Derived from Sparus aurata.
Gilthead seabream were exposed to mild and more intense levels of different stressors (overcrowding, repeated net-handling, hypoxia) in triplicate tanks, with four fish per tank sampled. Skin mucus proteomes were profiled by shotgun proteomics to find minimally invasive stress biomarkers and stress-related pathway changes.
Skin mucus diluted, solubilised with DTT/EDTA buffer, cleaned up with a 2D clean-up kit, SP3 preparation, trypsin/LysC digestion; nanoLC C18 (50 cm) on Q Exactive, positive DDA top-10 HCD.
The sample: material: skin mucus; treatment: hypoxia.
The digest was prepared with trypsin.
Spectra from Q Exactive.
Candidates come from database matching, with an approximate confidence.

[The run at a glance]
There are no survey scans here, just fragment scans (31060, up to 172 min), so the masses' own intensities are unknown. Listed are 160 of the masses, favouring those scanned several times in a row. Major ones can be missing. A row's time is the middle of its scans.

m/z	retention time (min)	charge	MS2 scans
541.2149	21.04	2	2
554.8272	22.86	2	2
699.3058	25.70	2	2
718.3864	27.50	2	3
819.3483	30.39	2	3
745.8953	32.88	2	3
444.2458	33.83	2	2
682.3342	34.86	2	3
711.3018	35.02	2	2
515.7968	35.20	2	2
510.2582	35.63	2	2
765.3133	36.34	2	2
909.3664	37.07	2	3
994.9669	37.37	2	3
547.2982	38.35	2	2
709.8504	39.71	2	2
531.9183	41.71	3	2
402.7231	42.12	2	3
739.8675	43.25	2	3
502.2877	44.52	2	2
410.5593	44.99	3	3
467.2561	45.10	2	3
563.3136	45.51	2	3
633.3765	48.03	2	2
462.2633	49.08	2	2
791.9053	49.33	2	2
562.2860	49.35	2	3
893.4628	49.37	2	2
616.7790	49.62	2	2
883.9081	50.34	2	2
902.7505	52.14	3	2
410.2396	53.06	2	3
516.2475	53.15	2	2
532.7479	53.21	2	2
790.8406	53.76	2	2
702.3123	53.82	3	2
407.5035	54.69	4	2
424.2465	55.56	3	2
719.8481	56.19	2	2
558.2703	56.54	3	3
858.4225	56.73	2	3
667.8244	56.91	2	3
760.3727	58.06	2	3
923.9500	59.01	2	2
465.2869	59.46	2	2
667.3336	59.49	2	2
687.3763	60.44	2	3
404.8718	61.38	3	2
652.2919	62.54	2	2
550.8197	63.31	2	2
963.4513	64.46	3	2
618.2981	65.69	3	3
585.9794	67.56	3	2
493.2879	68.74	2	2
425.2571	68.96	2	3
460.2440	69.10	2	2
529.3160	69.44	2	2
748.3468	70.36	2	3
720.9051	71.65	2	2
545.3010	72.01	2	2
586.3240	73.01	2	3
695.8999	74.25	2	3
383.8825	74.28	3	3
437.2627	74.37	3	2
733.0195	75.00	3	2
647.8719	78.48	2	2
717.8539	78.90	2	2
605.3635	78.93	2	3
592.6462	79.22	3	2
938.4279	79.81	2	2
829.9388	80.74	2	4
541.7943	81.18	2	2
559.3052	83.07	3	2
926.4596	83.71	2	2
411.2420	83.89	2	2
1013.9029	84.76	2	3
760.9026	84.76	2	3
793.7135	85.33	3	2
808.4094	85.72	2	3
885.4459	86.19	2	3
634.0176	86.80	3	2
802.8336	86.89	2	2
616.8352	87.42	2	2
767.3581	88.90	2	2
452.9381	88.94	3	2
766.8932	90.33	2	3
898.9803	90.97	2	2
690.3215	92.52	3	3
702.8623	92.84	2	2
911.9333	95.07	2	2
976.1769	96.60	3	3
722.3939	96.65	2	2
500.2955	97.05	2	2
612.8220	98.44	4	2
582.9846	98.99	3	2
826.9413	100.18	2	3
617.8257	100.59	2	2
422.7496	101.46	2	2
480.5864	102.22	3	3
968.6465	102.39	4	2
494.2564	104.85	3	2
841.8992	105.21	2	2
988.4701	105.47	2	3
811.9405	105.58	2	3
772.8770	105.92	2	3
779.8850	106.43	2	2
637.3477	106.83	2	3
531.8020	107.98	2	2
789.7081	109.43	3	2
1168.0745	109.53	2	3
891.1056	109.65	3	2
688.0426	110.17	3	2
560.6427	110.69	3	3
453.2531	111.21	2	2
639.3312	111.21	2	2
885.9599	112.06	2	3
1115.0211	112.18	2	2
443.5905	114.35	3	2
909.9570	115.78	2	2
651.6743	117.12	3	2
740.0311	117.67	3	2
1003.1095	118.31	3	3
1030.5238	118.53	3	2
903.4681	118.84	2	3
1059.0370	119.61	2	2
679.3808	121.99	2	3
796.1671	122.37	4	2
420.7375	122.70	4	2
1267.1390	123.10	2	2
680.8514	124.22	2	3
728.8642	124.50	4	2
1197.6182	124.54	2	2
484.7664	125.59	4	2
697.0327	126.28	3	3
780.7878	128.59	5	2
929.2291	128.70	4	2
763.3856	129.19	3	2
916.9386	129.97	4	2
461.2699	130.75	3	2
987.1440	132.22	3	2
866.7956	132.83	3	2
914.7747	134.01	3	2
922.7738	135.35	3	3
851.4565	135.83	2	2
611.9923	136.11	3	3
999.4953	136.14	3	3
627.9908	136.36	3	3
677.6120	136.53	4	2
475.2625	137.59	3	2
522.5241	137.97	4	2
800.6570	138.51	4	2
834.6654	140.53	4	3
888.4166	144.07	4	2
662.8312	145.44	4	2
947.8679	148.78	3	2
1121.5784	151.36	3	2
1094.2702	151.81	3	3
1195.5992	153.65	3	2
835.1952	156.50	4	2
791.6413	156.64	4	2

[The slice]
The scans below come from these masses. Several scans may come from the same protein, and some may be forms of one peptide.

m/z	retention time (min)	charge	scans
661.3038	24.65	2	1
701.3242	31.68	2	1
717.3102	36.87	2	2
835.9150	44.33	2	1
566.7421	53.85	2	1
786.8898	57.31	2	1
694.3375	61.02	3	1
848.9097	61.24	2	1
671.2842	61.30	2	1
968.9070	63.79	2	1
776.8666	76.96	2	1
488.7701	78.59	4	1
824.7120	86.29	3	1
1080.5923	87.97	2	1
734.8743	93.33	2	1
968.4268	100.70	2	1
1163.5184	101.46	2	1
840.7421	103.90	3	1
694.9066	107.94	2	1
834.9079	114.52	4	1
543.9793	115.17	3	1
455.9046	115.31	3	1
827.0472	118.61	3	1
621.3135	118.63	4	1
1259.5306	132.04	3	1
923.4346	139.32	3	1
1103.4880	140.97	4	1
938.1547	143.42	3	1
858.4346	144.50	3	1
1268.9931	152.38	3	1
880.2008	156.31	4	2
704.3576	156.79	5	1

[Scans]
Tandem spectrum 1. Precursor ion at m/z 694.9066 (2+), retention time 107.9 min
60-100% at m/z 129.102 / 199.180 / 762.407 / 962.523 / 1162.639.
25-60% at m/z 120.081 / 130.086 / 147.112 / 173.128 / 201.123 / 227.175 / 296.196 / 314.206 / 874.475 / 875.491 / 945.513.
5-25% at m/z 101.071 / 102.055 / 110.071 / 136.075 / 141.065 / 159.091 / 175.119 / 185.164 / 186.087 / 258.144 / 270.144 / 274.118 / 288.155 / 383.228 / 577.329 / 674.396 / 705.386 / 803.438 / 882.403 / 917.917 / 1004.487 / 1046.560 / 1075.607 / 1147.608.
Likeliest peptide: LLSLSLGQTSLTR
Probability correct: 99%
Source protein: Mini-chromosome maintenance complex-binding protein (MCMBP, A0A671XTQ0)
Labelled peaks:
ion	m/z
imm Q	101.071
internal-LS-CO	173.128
y1	175.119
internal-GQ	186.087
a2	199.180
internal-LS	201.123
b2	227.175
internal-SLG	258.144
internal-SLS-H2O	270.144
internal-SLS	288.155
b3-H2O	296.196
b3	314.206
y5	577.329
y6	705.386
y7	762.407
y8	875.491
y9	962.523
y10	1075.607
y11	1162.639
Likely also present: SGVTTAAEWSLLR (2+, m/z 695.87): y5 674.396, y6 803.438, y7 874.475, y8 945.513, y9 1046.560, y10 1147.608

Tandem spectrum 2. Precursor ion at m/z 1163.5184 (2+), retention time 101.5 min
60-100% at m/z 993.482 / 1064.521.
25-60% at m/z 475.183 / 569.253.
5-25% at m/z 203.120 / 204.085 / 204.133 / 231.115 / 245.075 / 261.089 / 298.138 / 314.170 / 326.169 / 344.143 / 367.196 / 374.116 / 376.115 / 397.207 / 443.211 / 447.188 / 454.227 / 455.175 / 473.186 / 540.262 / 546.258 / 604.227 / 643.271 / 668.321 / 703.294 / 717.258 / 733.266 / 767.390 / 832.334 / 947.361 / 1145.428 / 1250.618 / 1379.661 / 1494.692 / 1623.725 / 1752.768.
Likeliest peptide: VMEDVEEDESVAPEVVDSYGK
Probability correct: 99%
Source protein: N-acetylneuraminate-9-phosphate synthase (NANS, A0A671UX62)
Labelled peaks:
ion	m/z
a2	203.120
y2	204.133
b2	231.115
internal-ED	245.075
internal-ME	261.089
internal-APE	298.138
internal-VVD	314.170
internal-PEV	326.169
internal-EDV	344.143
y3	367.196
internal-EED	374.116
internal-MED	376.115
internal-VAPE	397.207
internal-EVVD	443.211
a4	447.188
y4	454.227
internal-EDVE	473.186
b4	475.183
internal-PEVVD	540.262
y5	569.253
y6	668.321
b6	703.294
y7	767.390
b7	832.334
b8	947.361
y9	993.482
y10	1064.521
b10-H2O	1145.428
y12	1250.618
y13	1379.661
y14	1494.692
y15	1623.725
y16	1752.768

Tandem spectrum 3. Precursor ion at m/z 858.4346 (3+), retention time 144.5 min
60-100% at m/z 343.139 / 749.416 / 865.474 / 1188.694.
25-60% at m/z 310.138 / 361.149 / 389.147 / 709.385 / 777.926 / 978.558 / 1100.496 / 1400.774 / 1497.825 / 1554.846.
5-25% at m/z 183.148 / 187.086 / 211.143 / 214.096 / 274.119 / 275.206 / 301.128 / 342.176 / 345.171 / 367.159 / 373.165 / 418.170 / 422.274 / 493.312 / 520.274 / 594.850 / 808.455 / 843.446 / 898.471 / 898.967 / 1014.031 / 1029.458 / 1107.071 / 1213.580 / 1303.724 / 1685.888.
Likeliest peptide: SSWWGGVQMGPPDPILGVSEAFKK
Probability correct: 99%
Source protein: Aspartate aminotransferase (GOT2, A0A671UCE4)
Labelled peaks:
ion	m/z
internal-PI-CO	183.148
internal-PI	211.143
internal-SW	274.119
y2	275.206
internal-WGG	301.128
internal-PPD	310.138
internal-GGVQ	342.176
b3-H2O	343.139
internal-WW-CO	345.171
b3	361.149
internal-GPPD	367.159
internal-WW	373.165
y3	422.274
y4	493.312
internal-PPDPI	520.274
y11^2+	594.850
y6	709.385
y14^2+	749.416
y15^2+	777.926
y7	808.455
y16^2+	843.446
y8	865.474
y17-H2O^2+	898.471
y17-NH3^2+	898.967
y9	978.558
y20^2+	1014.031
y21^2+	1107.071
y11	1188.694
y12	1303.724
y13	1400.774
y14	1497.825
y15	1554.846
y16	1685.888

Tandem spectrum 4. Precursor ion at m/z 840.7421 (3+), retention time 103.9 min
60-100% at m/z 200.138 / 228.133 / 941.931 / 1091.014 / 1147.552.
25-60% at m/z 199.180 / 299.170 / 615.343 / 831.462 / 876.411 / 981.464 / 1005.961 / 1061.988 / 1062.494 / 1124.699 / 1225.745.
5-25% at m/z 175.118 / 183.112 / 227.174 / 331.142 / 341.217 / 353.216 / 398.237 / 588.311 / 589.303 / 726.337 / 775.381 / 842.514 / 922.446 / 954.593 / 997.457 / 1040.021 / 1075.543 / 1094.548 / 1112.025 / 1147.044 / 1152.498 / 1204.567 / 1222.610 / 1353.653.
Likeliest peptide: INAVEEIQQTNKDDFWSQAQR
Probability correct: 99%
Source protein: Drebrin-like a (A0A671VT34)
Labelled peaks:
ion	m/z
y1	175.118
a2	200.138
b2	228.133
b3	299.170
b4	398.237
y5	589.303
y6	775.381
y14^2+	876.411
y7	922.446
y16^2+	997.457
y17^2+	1061.988
y17^2+ isotope	1062.494
y19^2+	1147.044
y9	1152.498
b11-H2O	1222.610
Likely also present: TESHTGLILLPITER (2+, m/z 840.47): y5 615.343, b7 726.337, y8 954.593, y10 1124.699, y11 1225.745

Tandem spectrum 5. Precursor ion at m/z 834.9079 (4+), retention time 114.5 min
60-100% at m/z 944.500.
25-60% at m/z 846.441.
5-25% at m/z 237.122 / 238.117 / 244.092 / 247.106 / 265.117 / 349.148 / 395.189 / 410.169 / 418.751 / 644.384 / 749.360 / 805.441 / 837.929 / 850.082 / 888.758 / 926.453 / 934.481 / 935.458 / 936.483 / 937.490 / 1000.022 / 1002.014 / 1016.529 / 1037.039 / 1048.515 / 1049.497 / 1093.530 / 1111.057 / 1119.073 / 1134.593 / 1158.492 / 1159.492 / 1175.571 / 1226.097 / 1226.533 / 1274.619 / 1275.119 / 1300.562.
Likeliest peptide: DASSSILDPTESMETAEEQRVHSPPASLVPR
Probability correct: 60%
Source protein: Mini-chromosome maintenance complex-binding protein (MCMBP, A0A671XTQ0), if the peptide is right
Labelled peaks:
ion	m/z
y8^2+	418.751
y23^3+	850.082
y17^2+	937.490
y18^2+	1002.014
y20^2+	1111.057
y21^2+	1175.571
y22^2+	1226.097
y23^2+	1274.619
y23^2+ isotope	1275.119

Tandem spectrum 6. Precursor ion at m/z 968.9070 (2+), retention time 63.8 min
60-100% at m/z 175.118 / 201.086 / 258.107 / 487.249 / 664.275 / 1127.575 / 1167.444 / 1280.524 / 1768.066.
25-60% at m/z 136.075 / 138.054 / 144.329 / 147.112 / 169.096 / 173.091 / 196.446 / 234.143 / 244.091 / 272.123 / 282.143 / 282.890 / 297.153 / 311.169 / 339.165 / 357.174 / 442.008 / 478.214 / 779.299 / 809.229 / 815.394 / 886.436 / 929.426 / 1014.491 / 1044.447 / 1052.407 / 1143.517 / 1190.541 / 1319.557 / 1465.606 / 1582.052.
Likeliest peptide: EAVGDGQIDC(cam)LDGEDESK
Probability correct: 99%
Source protein: a variant or close relative of trypsin (LOC115589972, A0A671UGD5)
Labelled peaks:
ion	m/z
y1	147.112
a2	173.091
b2	201.086
y2	234.143
internal-VGD	272.123
b3-H2O	282.143
b4-H2O	339.165
b4	357.174
y4	478.214
y6	664.275
y7	779.299
y9	1052.407
y10	1167.444
y11	1280.524
y13	1465.606

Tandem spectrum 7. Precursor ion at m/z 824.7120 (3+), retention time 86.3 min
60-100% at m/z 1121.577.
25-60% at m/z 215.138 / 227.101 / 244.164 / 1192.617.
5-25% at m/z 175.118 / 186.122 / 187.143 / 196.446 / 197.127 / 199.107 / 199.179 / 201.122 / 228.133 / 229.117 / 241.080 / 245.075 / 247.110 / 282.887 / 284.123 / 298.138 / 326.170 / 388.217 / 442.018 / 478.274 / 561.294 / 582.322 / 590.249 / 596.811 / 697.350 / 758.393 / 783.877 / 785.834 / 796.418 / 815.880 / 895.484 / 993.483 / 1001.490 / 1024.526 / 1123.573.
Likeliest peptide: VM(ox)EDVEEDESVAPEVVDSYGKK isolated at M+2
Probability correct: 90%
Source protein: N-acetylneuraminate-9-phosphate synthase (NANS, A0A671UX62)
Labelled peaks:
ion	m/z
b2	247.110
internal-APE	298.138
internal-PEV	326.170
y10^2+	561.294
y5	582.322
b5	590.249
y11^2+	596.811
y6	697.350
y7	796.418
y8	895.484
y9	1024.526
y10	1121.577
y11	1192.617

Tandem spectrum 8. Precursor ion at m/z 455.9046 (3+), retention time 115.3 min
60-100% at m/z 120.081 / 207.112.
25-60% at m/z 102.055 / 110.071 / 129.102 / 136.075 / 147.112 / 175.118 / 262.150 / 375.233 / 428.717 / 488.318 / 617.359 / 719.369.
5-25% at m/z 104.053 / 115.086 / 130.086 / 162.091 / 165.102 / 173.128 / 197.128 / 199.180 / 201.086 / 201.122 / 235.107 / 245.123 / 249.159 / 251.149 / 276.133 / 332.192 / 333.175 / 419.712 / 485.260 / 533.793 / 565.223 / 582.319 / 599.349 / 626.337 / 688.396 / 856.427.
Likeliest peptide: FQSSDLAELISR
Probability correct: 99%
Source protein: Envoplakin-like (LOC115575925, A0A671U1W8)
Labelled peaks:
ion	m/z
imm E	102.055
imm F	120.081
internal-IS-CO	173.128
y1	175.118
internal-AE	201.086
internal-IS	201.122
y2-NH3	245.123
y2	262.150
b2	276.133
y3	375.233
y4	488.318
b5	565.223
y5-H2O	599.349
y5	617.359
y6	688.396

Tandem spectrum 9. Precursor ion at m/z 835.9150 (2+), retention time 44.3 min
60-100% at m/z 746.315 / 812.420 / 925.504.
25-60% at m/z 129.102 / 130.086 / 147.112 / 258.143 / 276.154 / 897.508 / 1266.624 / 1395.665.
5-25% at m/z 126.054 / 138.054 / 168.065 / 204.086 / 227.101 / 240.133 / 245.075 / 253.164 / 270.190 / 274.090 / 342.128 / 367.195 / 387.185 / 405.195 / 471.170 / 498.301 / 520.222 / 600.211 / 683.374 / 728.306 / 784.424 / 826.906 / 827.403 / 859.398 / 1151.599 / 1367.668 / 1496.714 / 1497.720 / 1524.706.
Likeliest peptide: LRVENAELPEDEEK
Probability correct: 99%
Source protein: 26S proteasome non-ATPase regulatory subunit 1 (PSMD1, A0A671Z486)
Labelled peaks:
ion	m/z
y1-H2O	129.102
y1-NH3	130.086
y1	147.112
internal-PE	227.101
internal-ED	245.075
b2-NH3	253.164
y2-H2O	258.143
b2	270.190
y2	276.154
internal-PED	342.128
y3-H2O	387.185
y3	405.195
internal-PEDE	471.170
b4	498.301
y4	520.222
internal-PEDEE	600.211
b6	683.374
y6-H2O	728.306
y6	746.315
a7	784.424
b7	812.420
prec-H2O^2+	826.906
prec-NH3^2+	827.403
y7	859.398
a8	897.508
b8	925.504
b10	1151.599
b11	1266.624
a12	1367.668
b12	1395.665
a13	1496.714
a13 isotope	1497.720
b13	1524.706

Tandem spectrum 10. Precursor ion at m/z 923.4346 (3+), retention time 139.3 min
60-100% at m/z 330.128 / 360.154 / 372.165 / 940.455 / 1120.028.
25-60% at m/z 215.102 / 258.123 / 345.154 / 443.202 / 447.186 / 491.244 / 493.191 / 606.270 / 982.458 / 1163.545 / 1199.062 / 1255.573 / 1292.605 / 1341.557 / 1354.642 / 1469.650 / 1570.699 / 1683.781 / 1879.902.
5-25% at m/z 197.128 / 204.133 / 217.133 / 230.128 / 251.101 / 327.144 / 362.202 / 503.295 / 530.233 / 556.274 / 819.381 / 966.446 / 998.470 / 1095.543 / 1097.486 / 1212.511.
Likeliest peptide: GQWASPFDPVLTKEDMFNVDENTK
Probability correct: 99%
Source protein: Thyroxine-binding globulin (LOC115581111, A0A671VW10)
Labelled peaks:
ion	m/z
internal-PV	197.128
internal-VD	215.102
internal-WA-CO	230.128
internal-WA	258.123
internal-WAS-H2O	327.144
internal-WAS	345.154
internal-PFD	360.154
y3	362.202
b3	372.165
b4	443.202
internal-SPFD	447.186
y4	491.244
b5	530.233
internal-PFDPV	556.274
y5	606.270
y7	819.381
y16^2+	940.455
y8	966.446
y9	1097.486
y19^2+	1120.028
y20^2+	1163.545
y21^2+	1199.062
y10	1212.511
y11	1341.557
y12	1469.650
y13	1570.699
y14	1683.781
y16	1879.902

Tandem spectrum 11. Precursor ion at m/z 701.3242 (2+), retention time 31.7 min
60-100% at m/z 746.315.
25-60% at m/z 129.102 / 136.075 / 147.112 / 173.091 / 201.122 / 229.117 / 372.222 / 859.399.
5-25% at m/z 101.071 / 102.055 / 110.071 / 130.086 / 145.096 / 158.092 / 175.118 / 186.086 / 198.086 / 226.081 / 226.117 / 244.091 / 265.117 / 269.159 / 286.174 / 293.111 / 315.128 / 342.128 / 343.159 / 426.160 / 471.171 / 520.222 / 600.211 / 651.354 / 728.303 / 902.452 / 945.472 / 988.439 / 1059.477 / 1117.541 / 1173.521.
Relative to scan 9, the neutral mass is about 269.18 Da lighter. Shared peaks include scan 9's y1, y4, y6 and y7. Moved by the same mass: scan 9's b4 to 229.117 (b2 here).
Likeliest peptide: VENAELPEDEEK
Probability correct: 99%
Source protein: 26S proteasome non-ATPase regulatory subunit 1 (PSMD1, A0A671Z486)
Labelled peaks:
ion	m/z
imm E	102.055
y1-H2O	129.102
y1-NH3	130.086
y1	147.112
internal-NA-CO	158.092
internal-NA	186.086
a2	201.122
internal-EN-H2O	226.081
b2	229.117
internal-EN	244.091
internal-ENA	315.128
internal-PED	342.128
b3	343.159
internal-PEDE	471.171
y4	520.222
internal-PEDEE	600.211
y6-H2O	728.303
y6	746.315
y7	859.399
y8	988.439
y9	1059.477
y10	1173.521
Likely also present: TALSQSDTNIPQK (2+, m/z 701.87): b2 173.091, b3 286.174, y3 372.222, y8 902.452, y10 1117.541

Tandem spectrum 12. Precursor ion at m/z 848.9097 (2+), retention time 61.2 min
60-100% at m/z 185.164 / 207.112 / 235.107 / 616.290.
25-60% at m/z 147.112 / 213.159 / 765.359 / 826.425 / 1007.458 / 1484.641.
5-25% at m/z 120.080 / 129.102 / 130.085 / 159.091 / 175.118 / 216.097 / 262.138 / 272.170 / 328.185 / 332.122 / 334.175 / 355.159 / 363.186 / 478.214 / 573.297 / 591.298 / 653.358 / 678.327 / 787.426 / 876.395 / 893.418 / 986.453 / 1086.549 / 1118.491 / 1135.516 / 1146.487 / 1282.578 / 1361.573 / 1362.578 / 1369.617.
Likeliest peptide: no confident match

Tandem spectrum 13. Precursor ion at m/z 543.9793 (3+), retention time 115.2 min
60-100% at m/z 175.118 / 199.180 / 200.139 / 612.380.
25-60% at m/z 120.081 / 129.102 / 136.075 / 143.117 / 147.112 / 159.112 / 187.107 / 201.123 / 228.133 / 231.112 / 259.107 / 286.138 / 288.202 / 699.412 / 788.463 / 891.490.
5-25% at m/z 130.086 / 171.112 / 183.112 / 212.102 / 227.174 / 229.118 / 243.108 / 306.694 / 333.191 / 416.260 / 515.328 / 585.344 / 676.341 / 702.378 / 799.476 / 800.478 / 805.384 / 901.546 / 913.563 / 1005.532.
Likeliest peptide: IIGIDLNPAKFETAK
Probability correct: 90%
Source protein: Alcohol dehydrogenase class-3 (P79896)
Labelled peaks:
ion	m/z
imm F	120.081
y1-H2O	129.102
y1-NH3	130.086
y1	147.112
a2	199.180
y2-H2O	200.139
y2-NH3	201.123
b2	227.174
internal-GID	286.138
y13^2+	702.378
y8	891.490
y9	1005.532

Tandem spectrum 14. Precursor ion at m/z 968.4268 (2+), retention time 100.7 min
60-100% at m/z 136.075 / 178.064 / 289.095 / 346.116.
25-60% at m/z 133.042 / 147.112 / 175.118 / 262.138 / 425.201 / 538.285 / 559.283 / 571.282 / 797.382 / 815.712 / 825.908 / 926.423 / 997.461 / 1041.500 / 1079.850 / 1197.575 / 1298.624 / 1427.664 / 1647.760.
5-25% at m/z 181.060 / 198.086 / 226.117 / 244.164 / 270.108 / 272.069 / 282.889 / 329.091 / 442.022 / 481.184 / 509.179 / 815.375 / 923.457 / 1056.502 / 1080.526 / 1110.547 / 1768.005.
Likeliest peptide: C(cam)QGYETSLAEC(cam)VIYDK
Probability correct: 99%
Source protein: trypsin (LOC115589972, A0A671UGD5)
Labelled peaks:
ion	m/z
a1	133.042
imm Y	136.075
y1	147.112
y2	262.138
b2-NH3	272.069
b2	289.095
b3-NH3	329.091
b3	346.116
y3	425.201
a4	481.184
b4	509.179
y4	538.285
y6	797.382
y14-H2O^2+	815.375
y7	926.423
y8	997.461
y9	1110.547
y10	1197.575
y11	1298.624
y12	1427.664
y14	1647.760

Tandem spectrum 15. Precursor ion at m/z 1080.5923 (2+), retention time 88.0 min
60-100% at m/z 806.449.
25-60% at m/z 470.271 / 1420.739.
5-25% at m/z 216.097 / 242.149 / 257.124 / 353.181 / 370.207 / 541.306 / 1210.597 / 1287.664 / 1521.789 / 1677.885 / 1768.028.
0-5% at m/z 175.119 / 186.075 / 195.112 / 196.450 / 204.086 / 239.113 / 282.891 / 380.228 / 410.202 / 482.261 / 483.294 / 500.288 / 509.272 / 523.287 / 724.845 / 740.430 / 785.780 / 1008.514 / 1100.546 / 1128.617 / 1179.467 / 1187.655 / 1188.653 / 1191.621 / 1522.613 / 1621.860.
Likeliest peptide: LQQLGVTPITTSDPPAAPPTR
Probability correct: 90%
Source protein: Myotubularin related protein 6 (MTMR6, A0A671WC50)
Labelled peaks:
ion	m/z
y1	175.119
internal-PP	195.112
b2	242.149
internal-QQ	257.124
b3-NH3	353.181
b3	370.207
y4	470.271
b4	483.294
b5-NH3	523.287
y5	541.306
b7	740.430
y8	806.449
y10	1008.514
y12	1210.597
y14	1420.739
y15	1521.789
y17	1677.885

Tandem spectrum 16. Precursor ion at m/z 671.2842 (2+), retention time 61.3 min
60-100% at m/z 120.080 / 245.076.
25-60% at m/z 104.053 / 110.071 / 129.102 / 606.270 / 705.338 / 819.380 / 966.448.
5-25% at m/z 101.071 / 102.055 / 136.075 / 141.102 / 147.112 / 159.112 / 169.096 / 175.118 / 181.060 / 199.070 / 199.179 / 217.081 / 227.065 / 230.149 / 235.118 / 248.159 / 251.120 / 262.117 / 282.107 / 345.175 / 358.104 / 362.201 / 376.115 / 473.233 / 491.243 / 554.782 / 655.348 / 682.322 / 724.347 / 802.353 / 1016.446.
Against scan 10, this peptide measures about 1426.73 Da lighter. Recurring here: scan 10's y3, y4, y5, y7 and y8.
Likeliest peptide: EDMFNVDENTK
Probability correct: 99%
Source protein: Thyroxine-binding globulin (LOC115581111, A0A671VW10)
Labelled peaks:
ion	m/z
a1	102.055
imm M	104.053
imm F	120.080
y1-H2O	129.102
y1	147.112
a2	217.081
b2-H2O	227.065
y2-H2O	230.149
b2	245.076
y2	248.159
internal-FN	262.117
y3-NH3	345.175
b3-H2O	358.104
y3	362.201
b3	376.115
y4-H2O	473.233
y4	491.243
y5	606.270
y6	705.338
y7-NH3	802.353
y7	819.380
y8	966.448

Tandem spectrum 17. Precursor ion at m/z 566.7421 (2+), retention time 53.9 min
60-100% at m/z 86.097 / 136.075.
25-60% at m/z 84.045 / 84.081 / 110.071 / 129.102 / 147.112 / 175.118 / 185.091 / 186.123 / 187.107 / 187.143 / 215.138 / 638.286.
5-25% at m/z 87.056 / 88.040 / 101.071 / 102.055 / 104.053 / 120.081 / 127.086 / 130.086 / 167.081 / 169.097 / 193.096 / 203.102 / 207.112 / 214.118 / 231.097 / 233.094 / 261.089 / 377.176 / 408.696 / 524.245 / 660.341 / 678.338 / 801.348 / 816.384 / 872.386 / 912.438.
Likeliest peptide: EMAYNFSDR
Probability correct: 99%
Source protein: Adenylosuccinate lyase (ADSL, A0A671WJR6)
Labelled peaks:
ion	m/z
imm E-H2O	84.045
imm N	87.056
imm D	88.040
a1	102.055
imm M	104.053
imm F	120.081
imm Y	136.075
y1	175.118
a2	233.094
b2	261.089
y3	377.176
y4	524.245
y5	638.286
y6	801.348
y7	872.386

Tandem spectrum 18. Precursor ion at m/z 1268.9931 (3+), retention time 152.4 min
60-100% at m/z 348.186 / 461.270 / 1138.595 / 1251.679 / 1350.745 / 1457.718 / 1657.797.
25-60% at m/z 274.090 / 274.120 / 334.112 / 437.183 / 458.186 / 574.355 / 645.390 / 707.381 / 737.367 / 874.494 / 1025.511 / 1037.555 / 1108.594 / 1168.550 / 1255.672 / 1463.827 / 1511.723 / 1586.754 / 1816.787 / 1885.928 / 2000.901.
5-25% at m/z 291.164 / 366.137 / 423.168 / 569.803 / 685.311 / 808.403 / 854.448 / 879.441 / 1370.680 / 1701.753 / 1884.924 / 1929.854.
Likeliest peptide: ILHSQQFGNILVLNDDINLAESDFAYTQAIIGSGK
Probability correct: 90%
Source protein: Spermine synthase (SMS, A0A671TST9)
Labelled peaks:
ion	m/z
y3	291.164
y4	348.186
internal-LNDD	458.186
y5	461.270
b10^2+	569.803
y6	574.355
y7	645.390
b6	707.381
b7	854.448
y9	874.494
b9	1025.511
y10	1037.555
y11	1108.594
b10	1138.595
b11	1251.679
y12	1255.672
b12	1350.745
y13	1370.680
y14	1457.718
b13	1463.827
y15	1586.754
y16	1657.797
y18	1884.924
y18 isotope	1885.928

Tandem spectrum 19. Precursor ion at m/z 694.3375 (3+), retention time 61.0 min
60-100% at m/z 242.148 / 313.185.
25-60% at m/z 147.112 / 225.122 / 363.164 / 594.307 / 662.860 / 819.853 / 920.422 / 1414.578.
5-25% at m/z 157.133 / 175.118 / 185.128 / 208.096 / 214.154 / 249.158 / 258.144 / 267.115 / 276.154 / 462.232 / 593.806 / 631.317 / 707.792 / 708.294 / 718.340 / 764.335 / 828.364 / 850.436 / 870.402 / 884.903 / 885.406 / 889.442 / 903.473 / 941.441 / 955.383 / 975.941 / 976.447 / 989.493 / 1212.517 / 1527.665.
Likeliest peptide: LQALQISDEKEEEEYEK
Probability correct: 99%
Source protein: Carnitine deficiency-associated gene expressed in ventricle 3 (CDV3, A0A671XH40)
Labelled peaks:
ion	m/z
y1	147.112
internal-AL-CO	157.133
internal-AL	185.128
a2	214.154
b2-NH3	225.122
b2	242.148
y2-H2O	258.144
y2	276.154
b3	313.185
y11^2+	707.792
y11^2+ isotope	708.294
y12^2+	764.335
y13-NH3^2+	819.853
y13^2+	828.364
y14^2+	884.903
y14^2+ isotope	885.406
y15^2+	920.422
y7	955.383
y16-NH3^2+	975.941
y16-NH3^2+ isotope	976.447
y9	1212.517
y11	1414.578
y12	1527.665

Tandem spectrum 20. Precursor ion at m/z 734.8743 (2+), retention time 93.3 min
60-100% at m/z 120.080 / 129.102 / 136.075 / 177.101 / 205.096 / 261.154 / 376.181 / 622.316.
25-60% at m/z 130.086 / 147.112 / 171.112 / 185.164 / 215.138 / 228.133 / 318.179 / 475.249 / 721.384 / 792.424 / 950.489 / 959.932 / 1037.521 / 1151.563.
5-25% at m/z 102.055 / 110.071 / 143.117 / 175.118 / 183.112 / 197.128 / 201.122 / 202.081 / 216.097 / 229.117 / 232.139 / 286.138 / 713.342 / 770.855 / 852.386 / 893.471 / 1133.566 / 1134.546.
Likeliest peptide: GFINSGTAVFVDNK
Probability correct: 99%
Source protein: Thyroxine-binding globulin (LOC115581111, A0A671VW10)
Labelled peaks:
ion	m/z
imm F	120.080
y1-H2O	129.102
y1-NH3	130.086
internal-AV-CO	143.117
y1	147.112
internal-AV	171.112
a2	177.101
internal-NS	202.081
b2	205.096
internal-IN	228.133
y2	261.154
b3	318.179
y3	376.181
y4	475.249
y5	622.316
y6	721.384
y7	792.424
y8	893.471
y9	950.489
y10	1037.521
y11-NH3	1134.546
y11	1151.563

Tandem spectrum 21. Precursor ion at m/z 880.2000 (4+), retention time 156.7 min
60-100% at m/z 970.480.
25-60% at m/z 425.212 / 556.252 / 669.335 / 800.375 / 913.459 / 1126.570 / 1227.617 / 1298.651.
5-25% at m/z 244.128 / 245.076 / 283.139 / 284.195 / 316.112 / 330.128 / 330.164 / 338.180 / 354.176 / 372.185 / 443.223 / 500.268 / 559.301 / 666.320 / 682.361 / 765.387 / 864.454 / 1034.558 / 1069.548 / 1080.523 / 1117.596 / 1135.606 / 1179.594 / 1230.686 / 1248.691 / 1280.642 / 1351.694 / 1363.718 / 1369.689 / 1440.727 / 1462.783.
Likeliest peptide: LAVSEVVHQATLDVDEAGATAAAATGVGIMLMSYR
Probability correct: 99%
Source protein: Thyroxine-binding globulin (LOC115581111, A0A671VW10)
Labelled peaks:
ion	m/z
internal-ATA	244.128
internal-DE	245.076
b3	284.195
internal-DEA	316.112
internal-DVD	330.128
internal-TLD	330.164
y2	338.180
y3	425.212
b5	500.268
y4	556.252
b11-H2O^2+	559.301
y5	669.335
b13^2+	682.361
y6	800.375
y7	913.459
y8	970.480
b10	1034.558
y9	1069.548
b11-H2O	1117.596
y10	1126.570
b11	1135.606
y11	1227.617
b12-H2O	1230.686
b12	1248.691
y12-H2O	1280.642
y12	1298.651
b13	1363.718
y13	1369.689
y14	1440.727
b14	1462.783

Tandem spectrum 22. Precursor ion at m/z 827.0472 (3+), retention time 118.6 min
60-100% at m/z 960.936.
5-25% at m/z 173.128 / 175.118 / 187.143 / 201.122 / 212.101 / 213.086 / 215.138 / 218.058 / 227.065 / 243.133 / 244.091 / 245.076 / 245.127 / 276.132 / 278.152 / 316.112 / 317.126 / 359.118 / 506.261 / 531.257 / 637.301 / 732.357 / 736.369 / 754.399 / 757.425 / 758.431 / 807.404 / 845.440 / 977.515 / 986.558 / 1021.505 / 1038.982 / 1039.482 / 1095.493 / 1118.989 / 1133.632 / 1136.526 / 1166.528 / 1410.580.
Likeliest peptide: LEC(cam)GVPNMDIVDDEVFEERGR
Probability correct: 90%
Source protein: trypsin (LOC115589972, A0A671UGD5)
Labelled peaks:
ion	m/z
y1	175.118
a2	215.138
b2	243.133
internal-C(cam)GV	317.126
y12^2+	732.357
y16^2+	960.936
y8	1021.505
y18^2+	1038.982
y18^2+ isotope	1039.482
y19^2+	1118.989
y9	1136.526
Likely also present: DQDEAC(cam)QAVMDIMK (2+, m/z 827.35): b2 244.091, y2 278.152, b3 359.118, y4 506.261, y5 637.301, y6 736.369, y7 807.404, y9 1095.493, y10 1166.528

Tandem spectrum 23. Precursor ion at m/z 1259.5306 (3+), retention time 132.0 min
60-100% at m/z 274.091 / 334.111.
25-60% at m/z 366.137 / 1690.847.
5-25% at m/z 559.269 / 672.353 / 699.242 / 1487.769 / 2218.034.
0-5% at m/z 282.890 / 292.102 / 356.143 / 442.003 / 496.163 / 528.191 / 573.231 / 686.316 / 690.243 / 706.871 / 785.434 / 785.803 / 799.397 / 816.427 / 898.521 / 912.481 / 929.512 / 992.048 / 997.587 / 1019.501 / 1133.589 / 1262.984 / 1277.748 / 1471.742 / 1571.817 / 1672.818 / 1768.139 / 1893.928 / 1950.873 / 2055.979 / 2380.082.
Likeliest peptide: unknown

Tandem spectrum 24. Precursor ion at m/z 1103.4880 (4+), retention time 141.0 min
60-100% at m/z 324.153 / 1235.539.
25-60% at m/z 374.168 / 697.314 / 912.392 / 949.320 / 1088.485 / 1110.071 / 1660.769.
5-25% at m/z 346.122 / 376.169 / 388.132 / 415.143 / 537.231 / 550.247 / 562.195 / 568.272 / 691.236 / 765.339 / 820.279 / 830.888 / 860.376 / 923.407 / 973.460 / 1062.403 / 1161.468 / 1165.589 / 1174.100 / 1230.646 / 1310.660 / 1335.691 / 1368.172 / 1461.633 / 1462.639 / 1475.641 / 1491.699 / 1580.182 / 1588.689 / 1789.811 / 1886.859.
Likeliest peptide: DTSEEEEELVEPVSAHGPKIEEEEQEPEPPEPFEYIDE
Probability correct: 90%
Source protein: 26S proteasome non-ATPase regulatory subunit 1 (PSMD1, A0A671Z486)
Labelled peaks:
ion	m/z
internal-PEP	324.153
internal-SEE	346.122
internal-EPF	374.168
y3	376.169
internal-EEE	388.132
b4-H2O	415.143
internal-PFEY	537.231
internal-PEPPE	550.247
b5	562.195
internal-PPEPF	568.272
b6	691.236
internal-PPEPFE	697.314
internal-PFEYID	765.339
b7	820.279
y7	912.392
b8	949.320
b9	1062.403
b10	1161.468
y10	1235.539
y12	1461.633
y12 isotope	1462.639
b26^2+	1475.641
b28-NH3^2+	1580.182
b28^2+	1588.689

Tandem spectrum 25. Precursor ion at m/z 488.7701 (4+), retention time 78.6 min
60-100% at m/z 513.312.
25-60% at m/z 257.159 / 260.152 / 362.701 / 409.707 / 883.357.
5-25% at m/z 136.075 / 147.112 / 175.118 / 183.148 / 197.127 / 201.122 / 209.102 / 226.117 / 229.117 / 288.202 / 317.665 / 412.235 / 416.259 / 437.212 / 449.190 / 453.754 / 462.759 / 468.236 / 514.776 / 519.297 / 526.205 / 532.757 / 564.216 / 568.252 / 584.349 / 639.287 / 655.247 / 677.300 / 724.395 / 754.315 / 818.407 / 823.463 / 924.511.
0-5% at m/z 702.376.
Likeliest peptide: no peptide assigned

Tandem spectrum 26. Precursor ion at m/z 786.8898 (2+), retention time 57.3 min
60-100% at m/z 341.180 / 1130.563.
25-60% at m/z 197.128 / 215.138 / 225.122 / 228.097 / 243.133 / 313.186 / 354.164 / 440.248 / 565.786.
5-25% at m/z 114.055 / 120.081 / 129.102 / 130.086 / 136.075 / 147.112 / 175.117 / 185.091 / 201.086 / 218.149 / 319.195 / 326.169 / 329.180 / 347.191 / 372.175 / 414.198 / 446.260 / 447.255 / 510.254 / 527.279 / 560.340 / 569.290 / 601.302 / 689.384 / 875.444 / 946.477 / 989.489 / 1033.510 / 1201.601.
Likeliest peptide: ELEAPSAGEELQTAK
Probability correct: 99%
Source protein: UTP6 small subunit processome component (UTP6, A0A671U938)
Labelled peaks:
ion	m/z
y1-H2O	129.102
y1-NH3	130.086
y1	147.112
internal-PS	185.091
internal-EA	201.086
a2	215.138
y2	218.149
b2-H2O	225.122
b2	243.133
y3	319.195
b3-H2O	354.164
b3	372.175
y4	447.255
y5	560.340
y11^2+	565.786
y12^2+	601.302
y6	689.384
y8	875.444
y9	946.477
y10	1033.510
y11	1130.563
y12	1201.601

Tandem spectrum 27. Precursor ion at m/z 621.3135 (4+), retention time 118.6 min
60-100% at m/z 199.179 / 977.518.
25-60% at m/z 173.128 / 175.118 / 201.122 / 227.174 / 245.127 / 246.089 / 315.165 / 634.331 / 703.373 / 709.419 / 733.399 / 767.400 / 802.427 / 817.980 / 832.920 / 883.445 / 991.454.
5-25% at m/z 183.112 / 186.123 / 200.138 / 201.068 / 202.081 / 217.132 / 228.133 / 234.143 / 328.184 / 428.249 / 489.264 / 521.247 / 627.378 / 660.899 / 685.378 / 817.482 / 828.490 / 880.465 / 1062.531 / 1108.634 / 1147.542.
Likeliest peptide: MNLGVGAYRDDQGKPFVLSC(cam)VR
Probability correct: 90%
Source protein: Aspartate aminotransferase (GOT2, A0A671UCE4)
Labelled peaks:
ion	m/z
y1	175.118
internal-VGA	228.133
b2	246.089
y8^2+	489.264
y4	521.247
y5	634.331
y6	733.399
y7	880.465
y8	977.518
y19^2+	1062.531

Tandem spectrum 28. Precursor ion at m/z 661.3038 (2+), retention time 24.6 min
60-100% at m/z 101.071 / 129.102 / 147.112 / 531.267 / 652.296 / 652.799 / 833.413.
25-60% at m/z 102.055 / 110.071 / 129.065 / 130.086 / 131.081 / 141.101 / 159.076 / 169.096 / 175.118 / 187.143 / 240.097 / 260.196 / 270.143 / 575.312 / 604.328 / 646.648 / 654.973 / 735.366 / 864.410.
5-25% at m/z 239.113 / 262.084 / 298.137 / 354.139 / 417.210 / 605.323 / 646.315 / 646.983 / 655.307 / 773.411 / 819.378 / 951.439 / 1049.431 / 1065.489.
Likeliest peptide: QQNSEMSEQLK
Probability correct: 99%
Source protein: Golgin A2 (GOLGA2, A0A671V0P9)
Labelled peaks:
ion	m/z
a1	101.071
imm E	102.055
y1-H2O	129.102
y1-NH3	130.086
y1	147.112
b2-H2O	239.113
b2-NH3	240.097
y2	260.196
b3-NH3	354.139
y5	604.328
prec-H2O^2+	652.296
prec-H2O^2+ isotope	652.799
y6	735.366
y7	864.410
y8	951.439
y9	1065.489

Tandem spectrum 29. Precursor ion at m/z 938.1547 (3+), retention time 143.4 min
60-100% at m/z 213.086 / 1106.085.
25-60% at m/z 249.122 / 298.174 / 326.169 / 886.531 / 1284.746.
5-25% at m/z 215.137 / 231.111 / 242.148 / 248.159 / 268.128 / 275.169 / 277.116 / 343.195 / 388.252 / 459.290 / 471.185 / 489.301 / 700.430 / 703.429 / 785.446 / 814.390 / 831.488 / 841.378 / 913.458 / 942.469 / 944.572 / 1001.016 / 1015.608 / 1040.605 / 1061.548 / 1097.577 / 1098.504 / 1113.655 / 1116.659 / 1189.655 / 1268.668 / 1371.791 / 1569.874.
Likeliest peptide: EFPDIPIGYSGHESGINISVAAVALGAK
Probability correct: 90%
Source protein: N-acetylneuraminate-9-phosphate synthase (NANS, A0A671UX62)
Labelled peaks:
ion	m/z
internal-VAA	242.148
a2	249.122
y3	275.169
b2	277.116
internal-PDI	326.169
y4	388.252
y5	459.290
b4-H2O	471.185
y8	700.430
y10	886.531
y21^2+	1001.016
y23-NH3^2+	1097.577
y23^2+	1106.085
y12	1113.655
y26^2+	1268.668

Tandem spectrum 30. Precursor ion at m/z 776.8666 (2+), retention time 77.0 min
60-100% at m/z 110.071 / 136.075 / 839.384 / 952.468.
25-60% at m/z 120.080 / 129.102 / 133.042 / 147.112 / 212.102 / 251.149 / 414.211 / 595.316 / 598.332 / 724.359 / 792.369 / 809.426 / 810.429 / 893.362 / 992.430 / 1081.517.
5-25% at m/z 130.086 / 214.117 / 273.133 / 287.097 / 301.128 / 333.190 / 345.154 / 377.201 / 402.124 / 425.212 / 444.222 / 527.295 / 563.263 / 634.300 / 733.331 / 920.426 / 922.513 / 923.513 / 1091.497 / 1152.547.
Likeliest peptide: VGGFTVVC(cam)GDVDEAK
Probability correct: 90%
Source protein: Aspartate aminotransferase (GOT2, A0A671UCE4)
Labelled peaks:
ion	m/z
imm F	120.080
a2	129.102
y1-NH3	130.086
imm C(cam)	133.042
y1	147.112
b3	214.117
b5-H2O	444.222
y7	733.331
y8	893.362
y9	992.430
Likely also present: IHYIAPNIYC(cam)C(cam)GAGTAADTEK (3+, m/z 775.69): b2 251.149, y3 377.201, b3 414.211, b4 527.295, y5 563.263, b5 598.332, y6 634.300, y8 792.369, b7 809.426, y10 920.426, b8 922.513

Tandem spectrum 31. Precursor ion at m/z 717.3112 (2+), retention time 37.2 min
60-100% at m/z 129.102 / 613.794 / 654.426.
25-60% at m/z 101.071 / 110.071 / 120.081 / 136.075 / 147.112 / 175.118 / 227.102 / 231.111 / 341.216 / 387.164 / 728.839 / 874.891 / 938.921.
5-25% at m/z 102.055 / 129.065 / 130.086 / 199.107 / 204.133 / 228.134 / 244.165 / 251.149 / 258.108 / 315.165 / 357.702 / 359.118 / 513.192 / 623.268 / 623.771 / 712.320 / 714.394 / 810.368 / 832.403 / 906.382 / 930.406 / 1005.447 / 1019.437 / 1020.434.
Likeliest peptide: TSPEADDWSNPSK
Probability correct: 90%
Source protein: Protein-serine/threonine kinase (PDK3, A0A671X721)
Labelled peaks:
ion	m/z
imm E	102.055
y1-H2O	129.102
y1-NH3	130.086
y1	147.112
y11^2+	623.268
y11^2+ isotope	623.771
y8-H2O	930.406
y9	1019.437
y9 isotope	1020.434

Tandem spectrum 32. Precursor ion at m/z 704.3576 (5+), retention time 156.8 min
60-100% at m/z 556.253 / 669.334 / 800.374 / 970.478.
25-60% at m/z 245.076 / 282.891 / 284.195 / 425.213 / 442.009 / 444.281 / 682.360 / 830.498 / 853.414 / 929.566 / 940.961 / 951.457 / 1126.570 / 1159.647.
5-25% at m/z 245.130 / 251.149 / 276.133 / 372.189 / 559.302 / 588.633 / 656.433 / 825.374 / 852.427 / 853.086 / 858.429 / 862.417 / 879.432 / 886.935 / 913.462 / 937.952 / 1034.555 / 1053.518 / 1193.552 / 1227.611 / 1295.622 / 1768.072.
The same neutral mass as scan 21, at another charge and at about the same time. Recurring here: that scan's y3, y4, y5, y6, y7, y8, y10 and y11.
Likeliest peptide: LAVSEVVHQATLDVDEAGATAAAATGVGIMLMSYR
Probability correct: 90%
Source protein: Thyroxine-binding globulin (LOC115581111, A0A671VW10)
Labelled peaks:
ion	m/z
internal-DE	245.076
internal-IM	245.130
b3	284.195
y3	425.213
y4	556.253
b11-H2O^2+	559.302
y5	669.334
b13^2+	682.360
y6	800.374
y18-NH3^2+	862.417
y7	913.462
y8	970.478
b10	1034.555
y10	1126.570
y11	1227.611

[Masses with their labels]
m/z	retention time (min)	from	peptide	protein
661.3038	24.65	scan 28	QQNSEMSEQLK	GOLGA2
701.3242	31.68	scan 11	VENAELPEDEEK	PSMD1
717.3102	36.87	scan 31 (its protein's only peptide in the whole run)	TSPEADDWSNPSK	PDK3 (rests on one peptide)
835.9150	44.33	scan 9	LRVENAELPEDEEK	PSMD1
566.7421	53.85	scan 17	EMAYNFSDR	ADSL
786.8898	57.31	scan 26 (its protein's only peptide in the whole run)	ELEAPSAGEELQTAK	UTP6 (rests on one peptide)
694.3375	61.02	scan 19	LQALQISDEKEEEEYEK	CDV3
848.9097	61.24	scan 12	no label	-
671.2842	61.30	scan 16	EDMFNVDENTK	Thyroxine-binding globulin (A0A671VW10)
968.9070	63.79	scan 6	EAVGDGQIDC(cam)LDGEDESK	a variant or close relative of trypsin (A0A671UGD5)
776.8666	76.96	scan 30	VGGFTVVC(cam)GDVDEAK	GOT2
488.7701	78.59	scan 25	no label	-
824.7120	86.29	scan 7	VM(ox)EDVEEDESVAPEVVDSYGKK isolated at M+2	NANS
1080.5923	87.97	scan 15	LQQLGVTPITTSDPPAAPPTR	MTMR6
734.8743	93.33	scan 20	GFINSGTAVFVDNK	Thyroxine-binding globulin (A0A671VW10)
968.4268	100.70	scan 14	C(cam)QGYETSLAEC(cam)VIYDK	trypsin (A0A671UGD5)
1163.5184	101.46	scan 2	VMEDVEEDESVAPEVVDSYGK	NANS
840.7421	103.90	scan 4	INAVEEIQQTNKDDFWSQAQR	Drebrin-like a (A0A671VT34)
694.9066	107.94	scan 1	LLSLSLGQTSLTR	MCMBP
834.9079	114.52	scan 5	DASSSILDPTESMETAEEQRVHSPPASLVPR (uncertain)	MCMBP, if the peptide is right
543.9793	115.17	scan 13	IIGIDLNPAKFETAK	Alcohol dehydrogenase class-3 (P79896)
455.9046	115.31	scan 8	FQSSDLAELISR	Envoplakin-like (A0A671U1W8)
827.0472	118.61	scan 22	LEC(cam)GVPNMDIVDDEVFEERGR	trypsin (A0A671UGD5)
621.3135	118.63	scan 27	MNLGVGAYRDDQGKPFVLSC(cam)VR	GOT2
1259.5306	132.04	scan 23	no label	-
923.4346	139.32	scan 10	GQWASPFDPVLTKEDMFNVDENTK	Thyroxine-binding globulin (A0A671VW10)
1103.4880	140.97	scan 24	DTSEEEEELVEPVSAHGPKIEEEEQEPEPPEPFEYIDE	PSMD1
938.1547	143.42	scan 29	EFPDIPIGYSGHESGINISVAAVALGAK	NANS
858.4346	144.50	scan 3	SSWWGGVQMGPPDPILGVSEAFKK	GOT2
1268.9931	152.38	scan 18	ILHSQQFGNILVLNDDINLAESDFAYTQAIIGSGK	SMS
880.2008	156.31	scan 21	LAVSEVVHQATLDVDEAGATAAAATGVGIMLMSYR	Thyroxine-binding globulin (A0A671VW10)
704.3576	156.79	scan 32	LAVSEVVHQATLDVDEAGATAAAATGVGIMLMSYR	Thyroxine-binding globulin (A0A671VW10)

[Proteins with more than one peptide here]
- Scans 2, 7 and 29: 3 peptides of N-acetylneuraminate-9-phosphate synthase (NANS, A0A671UX62). These scans cover residues 206-233 and 335-356 of its 359 residues.
- Scans 3, 27 and 30: 3 peptides of Aspartate aminotransferase (GOT2, A0A671UCE4). These scans cover residues 28-51, 58-79 and 286-300 of its 428 residues.
- Scans 6, 14 and 22: 3 peptides of trypsin (LOC115589972, A0A671UGD5) or of its close relatives.
- Scans 9, 11 and 24: 3 peptides of 26S proteasome non-ATPase regulatory subunit 1 (PSMD1, A0A671Z486). These scans cover residues 111-124 and 924-961 of its 961 residues.
- Scans 10, 16, 20, 21 and 32: 4 peptides of Thyroxine-binding globulin (LOC115581111, A0A671VW10). These scans cover residues 130-143, 212-235 and 345-379 of its 414 residues.